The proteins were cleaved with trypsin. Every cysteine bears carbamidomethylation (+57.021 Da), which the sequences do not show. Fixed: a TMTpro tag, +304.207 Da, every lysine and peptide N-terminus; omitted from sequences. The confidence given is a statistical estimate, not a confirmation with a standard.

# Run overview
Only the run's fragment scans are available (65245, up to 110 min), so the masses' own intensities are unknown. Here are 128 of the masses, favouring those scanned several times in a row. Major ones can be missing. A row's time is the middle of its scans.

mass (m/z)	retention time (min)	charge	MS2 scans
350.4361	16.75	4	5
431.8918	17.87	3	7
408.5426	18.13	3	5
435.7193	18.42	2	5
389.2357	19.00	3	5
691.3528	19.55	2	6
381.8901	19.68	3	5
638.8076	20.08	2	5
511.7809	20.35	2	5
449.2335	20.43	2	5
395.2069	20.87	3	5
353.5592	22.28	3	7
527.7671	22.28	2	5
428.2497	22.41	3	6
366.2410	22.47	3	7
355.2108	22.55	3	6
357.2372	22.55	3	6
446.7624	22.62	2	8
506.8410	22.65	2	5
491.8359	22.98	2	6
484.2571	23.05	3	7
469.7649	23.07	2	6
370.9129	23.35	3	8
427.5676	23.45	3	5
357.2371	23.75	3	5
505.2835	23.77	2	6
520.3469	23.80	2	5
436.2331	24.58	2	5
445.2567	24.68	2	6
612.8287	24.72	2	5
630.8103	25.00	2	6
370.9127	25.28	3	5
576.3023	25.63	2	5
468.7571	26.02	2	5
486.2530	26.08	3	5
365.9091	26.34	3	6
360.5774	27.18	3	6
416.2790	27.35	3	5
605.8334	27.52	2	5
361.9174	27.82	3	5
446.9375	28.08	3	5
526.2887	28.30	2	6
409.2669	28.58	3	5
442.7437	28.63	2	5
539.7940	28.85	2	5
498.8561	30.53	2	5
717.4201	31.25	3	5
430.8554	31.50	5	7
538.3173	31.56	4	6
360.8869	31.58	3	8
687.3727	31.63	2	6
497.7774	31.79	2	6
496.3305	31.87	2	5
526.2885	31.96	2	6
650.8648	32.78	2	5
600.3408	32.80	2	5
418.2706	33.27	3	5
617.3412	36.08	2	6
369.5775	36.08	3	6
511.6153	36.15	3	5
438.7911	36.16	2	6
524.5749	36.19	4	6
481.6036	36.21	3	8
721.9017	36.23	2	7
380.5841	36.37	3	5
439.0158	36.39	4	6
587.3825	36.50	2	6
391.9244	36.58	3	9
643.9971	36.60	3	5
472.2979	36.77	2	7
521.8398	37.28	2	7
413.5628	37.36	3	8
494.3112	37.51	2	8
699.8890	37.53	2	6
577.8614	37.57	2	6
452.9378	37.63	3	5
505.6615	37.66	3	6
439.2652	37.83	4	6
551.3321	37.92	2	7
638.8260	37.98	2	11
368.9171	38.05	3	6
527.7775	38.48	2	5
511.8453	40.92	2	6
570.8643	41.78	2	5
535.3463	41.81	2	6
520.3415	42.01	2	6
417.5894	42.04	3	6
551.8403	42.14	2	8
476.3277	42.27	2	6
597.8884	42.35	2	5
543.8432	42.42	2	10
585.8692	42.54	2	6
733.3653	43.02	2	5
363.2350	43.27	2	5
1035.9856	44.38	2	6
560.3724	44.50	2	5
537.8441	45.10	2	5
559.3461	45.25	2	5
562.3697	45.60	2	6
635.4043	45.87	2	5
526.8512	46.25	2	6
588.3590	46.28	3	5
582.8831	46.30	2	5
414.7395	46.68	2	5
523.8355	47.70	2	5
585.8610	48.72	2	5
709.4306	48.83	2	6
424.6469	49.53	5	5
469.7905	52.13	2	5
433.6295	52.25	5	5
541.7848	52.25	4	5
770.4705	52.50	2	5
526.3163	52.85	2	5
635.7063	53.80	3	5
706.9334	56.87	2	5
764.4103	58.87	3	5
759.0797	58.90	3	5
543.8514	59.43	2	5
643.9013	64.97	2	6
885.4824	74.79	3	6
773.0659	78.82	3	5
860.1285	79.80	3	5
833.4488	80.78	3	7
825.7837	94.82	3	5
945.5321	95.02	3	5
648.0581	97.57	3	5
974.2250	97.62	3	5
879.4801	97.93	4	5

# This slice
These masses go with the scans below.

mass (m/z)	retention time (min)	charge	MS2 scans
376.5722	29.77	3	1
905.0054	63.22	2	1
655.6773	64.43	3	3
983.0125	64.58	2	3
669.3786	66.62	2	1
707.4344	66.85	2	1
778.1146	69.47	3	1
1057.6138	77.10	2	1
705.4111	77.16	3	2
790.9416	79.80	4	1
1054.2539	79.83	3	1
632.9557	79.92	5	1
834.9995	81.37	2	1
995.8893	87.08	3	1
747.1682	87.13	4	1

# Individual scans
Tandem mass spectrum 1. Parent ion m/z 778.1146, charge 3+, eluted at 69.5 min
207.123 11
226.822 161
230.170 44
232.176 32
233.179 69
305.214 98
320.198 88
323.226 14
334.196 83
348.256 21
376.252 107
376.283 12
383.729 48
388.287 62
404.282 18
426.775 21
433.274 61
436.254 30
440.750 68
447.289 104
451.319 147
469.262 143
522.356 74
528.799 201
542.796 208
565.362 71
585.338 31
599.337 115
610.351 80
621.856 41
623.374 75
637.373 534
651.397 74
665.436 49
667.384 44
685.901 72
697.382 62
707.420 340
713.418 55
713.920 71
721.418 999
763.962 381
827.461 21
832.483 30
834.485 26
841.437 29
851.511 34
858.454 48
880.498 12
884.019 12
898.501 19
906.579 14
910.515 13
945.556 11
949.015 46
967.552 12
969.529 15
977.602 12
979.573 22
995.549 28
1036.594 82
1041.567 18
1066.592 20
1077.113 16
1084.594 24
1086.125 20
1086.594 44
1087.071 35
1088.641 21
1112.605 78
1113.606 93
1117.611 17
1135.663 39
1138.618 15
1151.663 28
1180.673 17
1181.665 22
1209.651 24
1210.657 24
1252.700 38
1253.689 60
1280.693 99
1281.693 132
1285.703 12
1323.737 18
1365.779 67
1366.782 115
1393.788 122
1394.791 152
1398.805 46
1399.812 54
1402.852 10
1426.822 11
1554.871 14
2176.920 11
Call: QPHVNGFLVGGASLEAK (confidence 0.99)
Fragment annotation:
* 305.214 = intact tag
* 334.196 = b3²⁺
* 383.729 = b4²⁺
* 433.274 = b1
* 440.750 = b5²⁺
* 451.319 = y1
* 469.262 = b6²⁺
* 522.356 = y2
* 542.796 = b7²⁺
* 599.337 = b8²⁺
* 651.397 = y3
* 667.384 = b3
* 697.382 = b11-NH3²⁺
* 834.485 = y5-NH3
* 851.511 = y5
* 880.498 = b5
* 979.573 = y7
* 1036.594 = y8
* 1084.594 = b7
* 1135.663 = y9

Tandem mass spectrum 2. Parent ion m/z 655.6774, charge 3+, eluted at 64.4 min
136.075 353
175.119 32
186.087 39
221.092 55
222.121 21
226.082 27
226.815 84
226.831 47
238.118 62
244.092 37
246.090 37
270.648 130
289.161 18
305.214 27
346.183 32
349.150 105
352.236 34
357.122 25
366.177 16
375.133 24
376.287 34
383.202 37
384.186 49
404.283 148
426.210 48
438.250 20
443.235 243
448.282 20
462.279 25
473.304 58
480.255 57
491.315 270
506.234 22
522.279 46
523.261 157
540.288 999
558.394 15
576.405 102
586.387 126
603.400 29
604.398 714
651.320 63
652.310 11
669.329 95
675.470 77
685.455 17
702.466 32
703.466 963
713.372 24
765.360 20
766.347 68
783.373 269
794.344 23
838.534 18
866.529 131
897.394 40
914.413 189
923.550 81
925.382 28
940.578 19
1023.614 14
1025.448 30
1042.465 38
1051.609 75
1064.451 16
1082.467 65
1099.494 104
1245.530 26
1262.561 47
Call: VSLVYGQMNEPPGNR (confidence 0.99)
Fragment annotation:
* 136.075 = imm(Y)
* 175.119 = y1
* 186.087 = internal GQ
* 221.092 = internal YG
* 222.121 = y4²⁺
* 226.082 = internal NE-H2O
* 244.092 = internal NE
* 246.090 = internal MN
* 270.648 = y5²⁺
* 289.161 = y2
* 305.214 = intact tag
* 346.183 = y3
* 349.150 = internal YGQ
* 357.122 = internal MNE-H2O
* 366.177 = internal PPGN
* 375.133 = internal MNE
* 376.287 = a1
* 404.283 = b1
* 426.210 = y4-NH3
* 443.235 = y4
* 473.304 = b2-H2O
* 491.315 = b2
* 523.261 = y5-NH3
* 540.288 = y5
* 576.405 = a3
* 586.387 = b3-H2O
* 604.398 = b3
* 651.320 = y6-H2O
* 652.310 = y6-NH3
* 669.329 = y6
* 675.470 = a4
* 685.455 = b4-H2O
* 703.466 = b4
* 765.360 = y7-H2O
* 766.347 = y7-NH3
* 783.373 = y7
* 838.534 = a5
* 866.529 = b5
* 897.394 = y8-NH3
* 914.413 = y8
* 923.550 = b6
* 1023.614 = a7
* 1025.448 = y9-NH3
* 1042.465 = y9
* 1051.609 = b7
* 1082.467 = y10-NH3
* 1099.494 = y10
* 1245.530 = y11-NH3
* 1262.561 = y11

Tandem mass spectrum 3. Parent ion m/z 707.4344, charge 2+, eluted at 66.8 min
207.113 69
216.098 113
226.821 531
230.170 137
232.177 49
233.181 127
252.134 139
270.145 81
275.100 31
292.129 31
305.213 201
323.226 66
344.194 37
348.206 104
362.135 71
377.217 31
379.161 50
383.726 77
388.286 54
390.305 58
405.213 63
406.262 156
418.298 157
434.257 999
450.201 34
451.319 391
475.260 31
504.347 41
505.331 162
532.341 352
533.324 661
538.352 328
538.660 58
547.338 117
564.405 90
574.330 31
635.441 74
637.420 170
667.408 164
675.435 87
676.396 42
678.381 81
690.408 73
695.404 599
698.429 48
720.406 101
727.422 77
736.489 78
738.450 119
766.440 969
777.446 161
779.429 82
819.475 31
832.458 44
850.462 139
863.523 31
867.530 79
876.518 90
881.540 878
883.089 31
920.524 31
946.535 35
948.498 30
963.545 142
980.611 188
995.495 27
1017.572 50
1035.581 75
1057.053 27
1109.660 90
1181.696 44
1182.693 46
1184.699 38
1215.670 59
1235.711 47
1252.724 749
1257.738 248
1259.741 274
Call: EIMTAIK (confidence 0.90)
Fragment annotation:
* 305.213 = intact tag
* 406.262 = a1
* 434.257 = b1
* 451.319 = y1
* 547.338 = b2
* 564.405 = y2
* 635.441 = y3
* 678.381 = b3
* 698.429 = precursor-H2O²⁺
* 736.489 = y4
* 779.429 = b4
* 832.458 = b5-H2O
* 850.462 = b5
* 867.530 = y5
* 963.545 = b6
* 980.611 = y6

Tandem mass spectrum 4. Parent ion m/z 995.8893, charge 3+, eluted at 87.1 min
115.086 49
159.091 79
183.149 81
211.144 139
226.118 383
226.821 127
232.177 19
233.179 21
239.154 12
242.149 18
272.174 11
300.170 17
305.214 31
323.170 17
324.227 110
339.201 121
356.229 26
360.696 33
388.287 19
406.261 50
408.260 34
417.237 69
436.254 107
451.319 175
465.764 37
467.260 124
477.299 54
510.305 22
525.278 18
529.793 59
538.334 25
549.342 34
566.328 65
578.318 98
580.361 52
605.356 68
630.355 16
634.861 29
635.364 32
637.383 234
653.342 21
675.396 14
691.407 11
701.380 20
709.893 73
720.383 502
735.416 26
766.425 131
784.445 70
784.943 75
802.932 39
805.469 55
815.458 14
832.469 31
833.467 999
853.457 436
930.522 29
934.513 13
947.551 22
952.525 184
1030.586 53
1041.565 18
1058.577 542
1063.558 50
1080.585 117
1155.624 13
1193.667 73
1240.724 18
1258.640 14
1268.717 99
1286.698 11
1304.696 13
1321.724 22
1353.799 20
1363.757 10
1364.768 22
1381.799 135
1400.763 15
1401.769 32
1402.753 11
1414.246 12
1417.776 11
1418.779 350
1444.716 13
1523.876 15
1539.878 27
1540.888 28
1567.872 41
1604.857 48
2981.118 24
Call: TAQDLPQPLLWPQLQVSEGEK (confidence 0.99)
Fragment annotation:
* 159.091 = imm(W)
* 183.149 = internal LP-CO
* 211.144 = internal LP
* 226.118 = internal PQ
* 242.149 = internal QL
* 272.174 = internal LW-CO
* 300.170 = internal LW
* 305.214 = intact tag
* 323.170 = internal PQP
* 324.227 = internal PLL
* 339.201 = internal LPQ
* 406.261 = b1
* 436.254 = internal LPQP
* 451.319 = y1
* 467.260 = internal PQLQ
* 477.299 = b2
* 510.305 = internal PLLW
* 525.278 = internal LWPQ
* 549.342 = internal PQPLL
* 566.328 = internal PQLQV
* 580.361 = y2
* 605.356 = b3
* 637.383 = y3
* 701.380 = y10-NH3²⁺
* 709.893 = y10²⁺
* 720.383 = b4
* 735.416 = internal PQPLLW
* 766.425 = y4
* 802.932 = y11²⁺
* 805.469 = a5
* 815.458 = b5-H2O
* 833.467 = b5
* 853.457 = y5
* 930.522 = b6
* 934.513 = y6-H2O
* 952.525 = y6
* 1030.586 = a7
* 1058.577 = b7
* 1063.558 = y7-NH3
* 1080.585 = y7
* 1155.624 = b8
* 1193.667 = y8
* 1240.724 = a9
* 1268.717 = b9
* 1304.696 = y9-NH3
* 1321.724 = y9
* 1353.799 = a10
* 1364.768 = b10-NH3
* 1381.799 = b10
* 1400.763 = y10-H2O
* 1418.779 = y10
* 1539.878 = a11
* 1540.888 = a11 M+1
* 1567.872 = b11
* 1604.857 = y11

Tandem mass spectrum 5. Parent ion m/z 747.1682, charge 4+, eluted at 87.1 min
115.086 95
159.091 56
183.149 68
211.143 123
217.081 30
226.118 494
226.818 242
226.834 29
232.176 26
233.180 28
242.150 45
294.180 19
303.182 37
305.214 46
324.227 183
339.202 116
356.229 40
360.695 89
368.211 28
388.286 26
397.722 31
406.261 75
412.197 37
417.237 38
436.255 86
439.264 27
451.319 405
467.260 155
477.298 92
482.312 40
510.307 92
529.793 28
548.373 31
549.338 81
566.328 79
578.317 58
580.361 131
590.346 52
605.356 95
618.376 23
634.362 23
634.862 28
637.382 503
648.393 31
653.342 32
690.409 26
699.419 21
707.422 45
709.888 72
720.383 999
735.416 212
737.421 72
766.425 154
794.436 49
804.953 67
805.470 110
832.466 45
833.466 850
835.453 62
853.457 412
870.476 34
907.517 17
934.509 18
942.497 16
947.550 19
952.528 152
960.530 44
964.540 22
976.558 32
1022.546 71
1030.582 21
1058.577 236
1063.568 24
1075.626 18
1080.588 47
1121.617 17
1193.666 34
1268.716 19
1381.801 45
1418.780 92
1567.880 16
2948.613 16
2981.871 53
Same neutral mass as scan 4, in a different charge state and at about the same time. The peaks in common include scan 4's y3, y4, y5, y6, y7, y8, y10 and y10²⁺.
Call: TAQDLPQPLLWPQLQVSEGEK (confidence 0.99)
Fragment annotation:
* 159.091 = imm(W)
* 183.149 = internal LP-CO
* 211.143 = internal LP
* 217.081 = internal SE
* 226.118 = internal PQ
* 242.150 = internal QL
* 305.214 = intact tag
* 324.227 = internal PLL
* 339.202 = internal LPQ
* 406.261 = b1
* 412.197 = internal WPQ
* 436.255 = internal LPQP
* 451.319 = y1
* 467.260 = internal PQLQ
* 477.298 = b2
* 510.307 = internal PLLW
* 549.338 = internal PQPLL
* 566.328 = internal PQLQV
* 580.361 = y2
* 605.356 = b3
* 637.382 = y3
* 709.888 = y10²⁺
* 720.383 = b4
* 735.416 = internal PQPLLW
* 766.425 = y4
* 805.470 = a5
* 833.466 = b5
* 835.453 = y5-H2O
* 853.457 = y5
* 934.509 = y6-H2O
* 952.528 = y6
* 964.540 = y14²⁺
* 1030.582 = a7
* 1058.577 = b7
* 1080.588 = y7
* 1193.666 = y8
* 1268.716 = b9
* 1381.801 = b10
* 1418.780 = y10
* 1567.880 = b11

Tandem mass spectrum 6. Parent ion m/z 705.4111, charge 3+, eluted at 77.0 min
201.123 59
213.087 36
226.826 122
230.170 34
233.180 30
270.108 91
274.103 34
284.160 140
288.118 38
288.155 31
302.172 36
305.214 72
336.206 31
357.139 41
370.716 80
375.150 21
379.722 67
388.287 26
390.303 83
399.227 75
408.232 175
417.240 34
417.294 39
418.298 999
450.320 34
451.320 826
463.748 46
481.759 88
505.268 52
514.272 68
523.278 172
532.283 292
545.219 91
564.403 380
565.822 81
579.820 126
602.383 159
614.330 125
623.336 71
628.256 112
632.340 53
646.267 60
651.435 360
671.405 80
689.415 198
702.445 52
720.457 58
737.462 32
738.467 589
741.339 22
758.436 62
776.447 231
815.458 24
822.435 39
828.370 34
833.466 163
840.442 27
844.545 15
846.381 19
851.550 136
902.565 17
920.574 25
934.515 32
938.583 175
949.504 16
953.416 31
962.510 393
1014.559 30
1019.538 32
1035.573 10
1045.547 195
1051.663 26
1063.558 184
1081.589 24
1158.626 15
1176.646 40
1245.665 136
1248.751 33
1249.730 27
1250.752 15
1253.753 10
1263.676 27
Call: IPSSSGETLSLSSLK (confidence 0.99)
Fragment annotation:
* 201.123 = internal LS
* 270.108 = internal GET-H2O
* 274.103 = internal SGE
* 284.160 = internal TLS-H2O
* 288.118 = internal GET
* 288.155 = internal SLS
* 302.172 = internal TLS
* 305.214 = intact tag
* 375.150 = internal SGET
* 390.303 = a1
* 418.298 = b1
* 451.320 = y1
* 545.219 = internal PSSSGE
* 564.403 = y2
* 602.383 = b3
* 651.435 = y3
* 671.405 = b4-H2O
* 689.415 = b4
* 720.457 = y4-H2O
* 738.467 = y4
* 758.436 = b5-H2O
* 776.447 = b5
* 815.458 = b6-H2O
* 833.466 = b6
* 851.550 = y5
* 920.574 = y6-H2O
* 934.515 = a7
* 938.583 = y6
* 962.510 = b7
* 1045.547 = b8-H2O
* 1051.663 = y7
* 1063.558 = b8
* 1158.626 = b9-H2O
* 1176.646 = b9
* 1245.665 = b10-H2O
* 1263.676 = b10

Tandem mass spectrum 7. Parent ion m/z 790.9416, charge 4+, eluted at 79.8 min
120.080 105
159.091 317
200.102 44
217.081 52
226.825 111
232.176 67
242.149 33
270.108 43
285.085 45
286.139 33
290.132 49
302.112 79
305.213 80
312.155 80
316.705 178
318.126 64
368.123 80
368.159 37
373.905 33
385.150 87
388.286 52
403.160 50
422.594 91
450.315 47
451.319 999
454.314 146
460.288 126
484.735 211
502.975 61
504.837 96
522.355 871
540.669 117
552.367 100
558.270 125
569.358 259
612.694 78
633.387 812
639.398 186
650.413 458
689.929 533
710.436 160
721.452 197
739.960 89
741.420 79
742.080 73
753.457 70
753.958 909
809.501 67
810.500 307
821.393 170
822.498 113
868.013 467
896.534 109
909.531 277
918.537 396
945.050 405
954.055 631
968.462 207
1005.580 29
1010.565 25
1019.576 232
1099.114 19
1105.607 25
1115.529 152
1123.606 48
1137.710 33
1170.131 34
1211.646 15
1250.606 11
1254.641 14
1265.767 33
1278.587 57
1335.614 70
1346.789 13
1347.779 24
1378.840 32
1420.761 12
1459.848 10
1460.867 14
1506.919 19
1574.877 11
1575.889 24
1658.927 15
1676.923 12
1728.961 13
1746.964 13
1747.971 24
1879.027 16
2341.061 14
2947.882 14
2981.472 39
Call: GIKTEQLQLDTAMWDTAQAK (confidence 0.99)
Fragment annotation:
* 159.091 = imm(W)
* 200.102 = internal AQ
* 217.081 = internal DT
* 242.149 = internal QL
* 290.132 = internal MW-CO
* 302.112 = internal WD
* 305.213 = intact tag
* 318.126 = internal MW
* 385.150 = internal WDT-H2O
* 403.160 = internal WDT
* 451.319 = y1
* 454.314 = b3²⁺
* 504.837 = b4²⁺
* 522.355 = y2
* 569.358 = b5²⁺
* 633.387 = b6²⁺
* 650.413 = y3
* 689.929 = b7²⁺
* 721.452 = y4
* 753.958 = b8²⁺
* 810.500 = b9²⁺
* 822.498 = y5
* 868.013 = b10²⁺
* 909.531 = b11-H2O²⁺
* 918.537 = b11²⁺
* 945.050 = b12-H2O²⁺
* 954.055 = b12²⁺
* 1010.565 = b13-H2O²⁺
* 1019.576 = b13²⁺
* 1123.606 = y7
* 1137.710 = b5
* 1170.131 = b15²⁺
* 1211.646 = b16-H2O²⁺
* 1254.641 = y8
* 1265.767 = b6
* 1378.840 = b7
* 1506.919 = b8
Likely co-fragmented peptide: SEEGNFFYGVEVASTK (3+), giving y2 552.367, y3 639.398, y4 710.436, y5 809.501, b5 821.393, b6 968.462, b7 1115.529, b8 1278.587, b9 1335.614

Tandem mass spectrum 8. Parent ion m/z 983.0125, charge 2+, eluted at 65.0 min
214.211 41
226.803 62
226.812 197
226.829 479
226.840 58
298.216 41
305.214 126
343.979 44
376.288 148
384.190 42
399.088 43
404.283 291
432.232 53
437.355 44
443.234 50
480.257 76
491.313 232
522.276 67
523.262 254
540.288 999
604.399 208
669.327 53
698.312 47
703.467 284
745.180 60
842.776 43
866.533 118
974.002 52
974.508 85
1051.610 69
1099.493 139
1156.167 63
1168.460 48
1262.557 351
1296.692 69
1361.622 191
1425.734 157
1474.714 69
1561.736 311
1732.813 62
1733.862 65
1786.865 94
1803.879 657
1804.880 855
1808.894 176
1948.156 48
Same neutral mass as scan 2, in a different charge state. Shared peaks include scan 2's b4, b5, b7, y4, y5, y6, y10 and y11.
Call: VSLVYGQMNEPPGNR (confidence 0.99)
Fragment annotation:
* 305.214 = intact tag
* 376.288 = a1
* 404.283 = b1
* 443.234 = y4
* 491.313 = b2
* 523.262 = y5-NH3
* 540.288 = y5
* 604.399 = b3
* 669.327 = y6
* 703.467 = b4
* 866.533 = b5
* 974.002 = precursor-H2O²⁺
* 974.508 = precursor-NH3²⁺
* 1051.610 = b7
* 1099.493 = y10
* 1262.557 = y11
* 1296.692 = b9
* 1361.622 = y12
* 1425.734 = b10
* 1474.714 = y13
* 1561.736 = y14

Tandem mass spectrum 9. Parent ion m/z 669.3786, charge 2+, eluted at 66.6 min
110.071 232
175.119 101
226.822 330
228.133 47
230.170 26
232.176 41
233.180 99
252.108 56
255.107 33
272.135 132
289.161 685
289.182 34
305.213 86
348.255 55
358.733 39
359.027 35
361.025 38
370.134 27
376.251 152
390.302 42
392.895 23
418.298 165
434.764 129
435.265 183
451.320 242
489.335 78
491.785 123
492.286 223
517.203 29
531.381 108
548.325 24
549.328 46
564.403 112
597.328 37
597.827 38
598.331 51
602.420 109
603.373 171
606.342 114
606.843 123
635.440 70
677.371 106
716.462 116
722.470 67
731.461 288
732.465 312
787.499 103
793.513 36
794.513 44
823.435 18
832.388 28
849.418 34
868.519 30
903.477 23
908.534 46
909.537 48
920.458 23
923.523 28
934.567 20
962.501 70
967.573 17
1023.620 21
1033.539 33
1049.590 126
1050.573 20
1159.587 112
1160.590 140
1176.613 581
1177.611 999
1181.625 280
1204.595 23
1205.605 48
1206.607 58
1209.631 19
Call: ALNIAFDNR (confidence 0.99)
Fragment annotation:
* 175.119 = y1
* 272.135 = y2-NH3
* 289.161 = y2
* 305.213 = intact tag
* 348.255 = a1
* 376.251 = b1
* 489.335 = b2
* 603.373 = b3
* 716.462 = b4
* 787.499 = b5
* 832.388 = y7-NH3
* 849.418 = y7
* 934.567 = b6
* 962.501 = y8
* 1049.590 = b7
Likely co-fragmented peptide: LLAEHNLDASAIK (3+), giving y1 451.320, b2 531.381, y2 564.403, b3 602.420, y3 635.440, y4 722.470, b4 731.461, y5 793.513, b5 868.519, y6 908.534

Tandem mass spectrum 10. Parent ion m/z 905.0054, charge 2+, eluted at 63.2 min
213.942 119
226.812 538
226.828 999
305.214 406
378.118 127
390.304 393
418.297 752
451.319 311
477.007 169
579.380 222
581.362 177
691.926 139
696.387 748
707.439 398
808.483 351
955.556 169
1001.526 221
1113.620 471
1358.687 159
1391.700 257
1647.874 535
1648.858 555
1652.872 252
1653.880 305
Call: IYDGTFTGAQK (confidence 0.99)
Fragment annotation:
* 305.214 = intact tag
* 390.304 = a1
* 418.297 = b1
* 451.319 = y1
* 579.380 = y2
* 581.362 = b2
* 696.387 = b3
* 707.439 = y4
* 808.483 = y5
* 955.556 = y6
* 1001.526 = b6
* 1113.620 = y8
* 1358.687 = b10
* 1391.700 = y10

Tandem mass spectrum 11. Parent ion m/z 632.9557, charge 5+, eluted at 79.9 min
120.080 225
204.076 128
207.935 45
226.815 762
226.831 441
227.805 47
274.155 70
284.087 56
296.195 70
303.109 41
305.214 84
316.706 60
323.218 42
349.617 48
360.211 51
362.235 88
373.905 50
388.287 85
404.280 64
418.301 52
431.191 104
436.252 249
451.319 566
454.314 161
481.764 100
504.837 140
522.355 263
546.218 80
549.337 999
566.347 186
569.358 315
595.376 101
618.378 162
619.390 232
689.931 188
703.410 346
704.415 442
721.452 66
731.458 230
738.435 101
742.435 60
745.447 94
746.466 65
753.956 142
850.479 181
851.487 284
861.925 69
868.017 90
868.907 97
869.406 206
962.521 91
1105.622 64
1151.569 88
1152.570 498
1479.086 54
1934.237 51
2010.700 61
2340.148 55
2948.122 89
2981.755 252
Same neutral mass as scan 7, in a different charge state and at about the same time. The peaks in common include that scan's b4²⁺, b5²⁺, b7²⁺, b8²⁺, b10²⁺, y1, y2 and y4.
Call: GIKTEQLQLDTAMWDTAQAK (confidence 0.99)
Fragment annotation:
* 305.214 = intact tag
* 362.235 = b1
* 451.319 = y1
* 454.314 = b3²⁺
* 504.837 = b4²⁺
* 522.355 = y2
* 569.358 = b5²⁺
* 689.931 = b7²⁺
* 721.452 = y4
* 745.447 = b8-NH3²⁺
* 753.956 = b8²⁺
* 868.017 = b10²⁺

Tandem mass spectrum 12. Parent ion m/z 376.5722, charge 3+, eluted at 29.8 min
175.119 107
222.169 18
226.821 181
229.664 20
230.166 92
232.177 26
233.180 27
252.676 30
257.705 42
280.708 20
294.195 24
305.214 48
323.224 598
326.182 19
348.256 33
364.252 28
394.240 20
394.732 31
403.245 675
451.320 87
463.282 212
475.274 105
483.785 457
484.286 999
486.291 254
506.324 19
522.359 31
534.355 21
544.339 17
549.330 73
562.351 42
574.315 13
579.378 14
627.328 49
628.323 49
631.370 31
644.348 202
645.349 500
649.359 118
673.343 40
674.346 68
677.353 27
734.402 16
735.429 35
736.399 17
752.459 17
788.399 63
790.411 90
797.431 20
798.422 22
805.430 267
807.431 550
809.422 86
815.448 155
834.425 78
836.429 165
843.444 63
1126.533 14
Call: not identified

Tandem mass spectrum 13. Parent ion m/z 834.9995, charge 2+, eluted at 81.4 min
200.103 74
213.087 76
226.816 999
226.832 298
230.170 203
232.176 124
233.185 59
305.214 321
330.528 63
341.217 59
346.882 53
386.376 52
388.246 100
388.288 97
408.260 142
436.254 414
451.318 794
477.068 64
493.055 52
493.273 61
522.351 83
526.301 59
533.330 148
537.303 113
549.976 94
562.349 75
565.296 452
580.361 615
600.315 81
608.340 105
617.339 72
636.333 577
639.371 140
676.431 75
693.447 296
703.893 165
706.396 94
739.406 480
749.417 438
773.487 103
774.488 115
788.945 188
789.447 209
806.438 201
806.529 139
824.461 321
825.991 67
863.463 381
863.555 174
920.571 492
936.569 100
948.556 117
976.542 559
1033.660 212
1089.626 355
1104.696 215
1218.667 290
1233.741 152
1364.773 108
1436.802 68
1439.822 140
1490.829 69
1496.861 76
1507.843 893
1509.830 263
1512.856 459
Call: MEALGGLIEK (confidence 0.99)
Fragment annotation:
* 305.214 = intact tag
* 341.217 = internal LGGL
* 408.260 = a1
* 436.254 = b1
* 451.318 = y1
* 537.303 = a2
* 562.349 = y2-H2O
* 565.296 = b2
* 580.361 = y2
* 608.340 = a3
* 636.333 = b3
* 693.447 = y3
* 749.417 = b4
* 806.438 = b5
* 806.529 = y4
* 825.991 = precursor-H2O²⁺
* 863.463 = b6
* 863.555 = y5
* 920.571 = y6
* 976.542 = b7
* 1033.660 = y7
* 1089.626 = b8
* 1104.696 = y8
* 1218.667 = b9
* 1233.741 = y9

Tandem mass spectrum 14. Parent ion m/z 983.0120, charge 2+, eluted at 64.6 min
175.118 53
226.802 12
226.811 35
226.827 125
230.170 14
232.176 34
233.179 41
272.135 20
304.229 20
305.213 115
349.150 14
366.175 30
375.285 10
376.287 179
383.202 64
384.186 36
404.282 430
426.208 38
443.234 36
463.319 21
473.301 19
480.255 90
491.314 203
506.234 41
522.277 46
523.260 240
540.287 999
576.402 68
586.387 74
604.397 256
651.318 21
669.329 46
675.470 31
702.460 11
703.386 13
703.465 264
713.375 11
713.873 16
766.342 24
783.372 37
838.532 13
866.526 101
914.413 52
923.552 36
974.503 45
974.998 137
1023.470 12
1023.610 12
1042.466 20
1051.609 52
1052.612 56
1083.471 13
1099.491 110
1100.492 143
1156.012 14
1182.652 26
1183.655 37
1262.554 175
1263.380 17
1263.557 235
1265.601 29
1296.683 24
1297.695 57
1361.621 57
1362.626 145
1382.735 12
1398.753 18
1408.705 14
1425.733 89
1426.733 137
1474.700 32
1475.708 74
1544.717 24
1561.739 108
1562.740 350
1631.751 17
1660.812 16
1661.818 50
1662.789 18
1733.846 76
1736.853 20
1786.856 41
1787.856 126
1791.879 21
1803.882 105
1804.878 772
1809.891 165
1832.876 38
The same neutral mass as scan 2, in a different charge state and at about the same time. Recurring here: scan 2's y4, y5, y6, y7, y8, y9, y10 and y11.
Call: VSLVYGQMNEPPGNR (confidence 0.99)
Fragment annotation:
* 175.118 = y1
* 272.135 = y2-NH3
* 305.213 = intact tag
* 349.150 = internal YGQ
* 366.175 = internal PPGN
* 376.287 = a1
* 404.282 = b1
* 426.208 = y4-NH3
* 443.234 = y4
* 463.319 = a2
* 473.301 = b2-H2O
* 491.314 = b2
* 523.260 = y5-NH3
* 540.287 = y5
* 576.402 = a3
* 586.387 = b3-H2O
* 604.397 = b3
* 651.318 = y6-H2O
* 669.329 = y6
* 675.470 = a4
* 703.465 = b4
* 766.342 = y7-NH3
* 783.372 = y7
* 838.532 = a5
* 866.526 = b5
* 914.413 = y8
* 923.552 = b6
* 974.503 = precursor-NH3²⁺
* 1023.610 = a7
* 1042.466 = y9
* 1051.609 = b7
* 1052.612 = b7 M+1
* 1099.491 = y10
* 1100.492 = y10 M+1
* 1182.652 = b8
* 1183.655 = b8 M+1
* 1262.554 = y11
* 1263.557 = y11 M+1
* 1296.683 = b9
* 1361.621 = y12
* 1408.705 = b10-NH3
* 1425.733 = b10
* 1426.733 = b10 M+1
* 1474.700 = y13
* 1544.717 = y14-NH3
* 1561.739 = y14

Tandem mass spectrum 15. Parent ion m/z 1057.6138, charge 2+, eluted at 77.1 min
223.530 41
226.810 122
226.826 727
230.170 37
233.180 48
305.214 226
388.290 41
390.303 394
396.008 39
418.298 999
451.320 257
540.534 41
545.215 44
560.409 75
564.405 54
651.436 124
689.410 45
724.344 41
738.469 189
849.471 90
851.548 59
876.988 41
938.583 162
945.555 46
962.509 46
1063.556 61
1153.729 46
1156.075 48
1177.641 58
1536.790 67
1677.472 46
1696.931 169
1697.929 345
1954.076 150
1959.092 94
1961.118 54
Same neutral mass as scan 6, at another charge and at about the same time. The peaks in common include that scan's b7, b8, y1, y2, y3, y4, y5 and y6.
Call: IPSSSGETLSLSSLK (confidence 0.99)
Fragment annotation:
* 305.214 = intact tag
* 390.303 = a1
* 418.298 = b1
* 451.320 = y1
* 564.405 = y2
* 651.436 = y3
* 689.410 = b4
* 738.469 = y4
* 851.548 = y5
* 938.583 = y6
* 962.509 = b7
* 1063.556 = b8
* 1696.931 = y14

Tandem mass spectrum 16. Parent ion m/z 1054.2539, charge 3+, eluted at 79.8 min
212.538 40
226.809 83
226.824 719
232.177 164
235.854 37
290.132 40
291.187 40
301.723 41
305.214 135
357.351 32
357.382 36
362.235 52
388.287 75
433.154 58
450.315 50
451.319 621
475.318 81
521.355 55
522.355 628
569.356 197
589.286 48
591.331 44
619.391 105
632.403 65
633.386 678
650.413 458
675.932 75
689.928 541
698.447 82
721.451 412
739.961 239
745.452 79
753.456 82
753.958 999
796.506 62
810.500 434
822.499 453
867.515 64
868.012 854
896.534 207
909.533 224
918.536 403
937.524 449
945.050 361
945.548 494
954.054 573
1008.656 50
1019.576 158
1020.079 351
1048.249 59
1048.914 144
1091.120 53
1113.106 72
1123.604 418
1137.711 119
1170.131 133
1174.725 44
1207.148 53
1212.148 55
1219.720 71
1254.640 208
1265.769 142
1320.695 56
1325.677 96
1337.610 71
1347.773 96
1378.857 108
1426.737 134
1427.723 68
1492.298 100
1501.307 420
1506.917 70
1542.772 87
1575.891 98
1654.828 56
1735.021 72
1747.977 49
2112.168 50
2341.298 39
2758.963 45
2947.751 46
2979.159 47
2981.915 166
The same neutral mass as scan 11, in a different charge state and at about the same time. The peaks in common include that scan's b1, b5²⁺, b7²⁺, b8²⁺, b10²⁺, y1, y2 and y4.
Call: GIKTEQLQLDTAMWDTAQAK (confidence 0.99)
Fragment annotation:
* 305.214 = intact tag
* 362.235 = b1
* 433.154 = internal MWD
* 451.319 = y1
* 475.318 = b2
* 522.355 = y2
* 569.356 = b5²⁺
* 632.403 = y3-H2O
* 633.386 = b6²⁺
* 650.413 = y3
* 689.928 = b7²⁺
* 721.451 = y4
* 753.958 = b8²⁺
* 810.500 = b9²⁺
* 822.499 = y5
* 868.012 = b10²⁺
* 909.533 = b11-H2O²⁺
* 918.536 = b11²⁺
* 937.524 = y6
* 945.050 = b12-H2O²⁺
* 945.548 = b12-NH3²⁺
* 954.054 = b12²⁺
* 1019.576 = b13²⁺
* 1020.079 = b13²⁺ M+1
* 1048.249 = precursor-H2O³⁺
* 1123.604 = y7
* 1137.711 = b5
* 1170.131 = b15²⁺
* 1212.148 = b16-NH3²⁺
* 1254.640 = y8
* 1265.769 = b6
* 1325.677 = y9
* 1378.857 = b7
* 1426.737 = y10
* 1506.917 = b8
* 1654.828 = y12
* 1735.021 = b10

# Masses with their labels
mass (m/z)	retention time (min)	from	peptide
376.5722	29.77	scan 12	unknown
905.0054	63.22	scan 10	IYDGTFTGAQK
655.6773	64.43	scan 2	VSLVYGQMNEPPGNR
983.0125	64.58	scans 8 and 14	VSLVYGQMNEPPGNR
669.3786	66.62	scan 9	ALNIAFDNR
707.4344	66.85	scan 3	EIMTAIK
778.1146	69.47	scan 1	QPHVNGFLVGGASLEAK
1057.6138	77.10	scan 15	IPSSSGETLSLSSLK
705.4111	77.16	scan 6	IPSSSGETLSLSSLK
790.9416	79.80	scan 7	GIKTEQLQLDTAMWDTAQAK
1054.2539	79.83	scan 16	GIKTEQLQLDTAMWDTAQAK
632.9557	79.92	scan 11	GIKTEQLQLDTAMWDTAQAK
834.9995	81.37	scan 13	MEALGGLIEK
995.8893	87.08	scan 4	TAQDLPQPLLWPQLQVSEGEK
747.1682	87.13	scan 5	TAQDLPQPLLWPQLQVSEGEK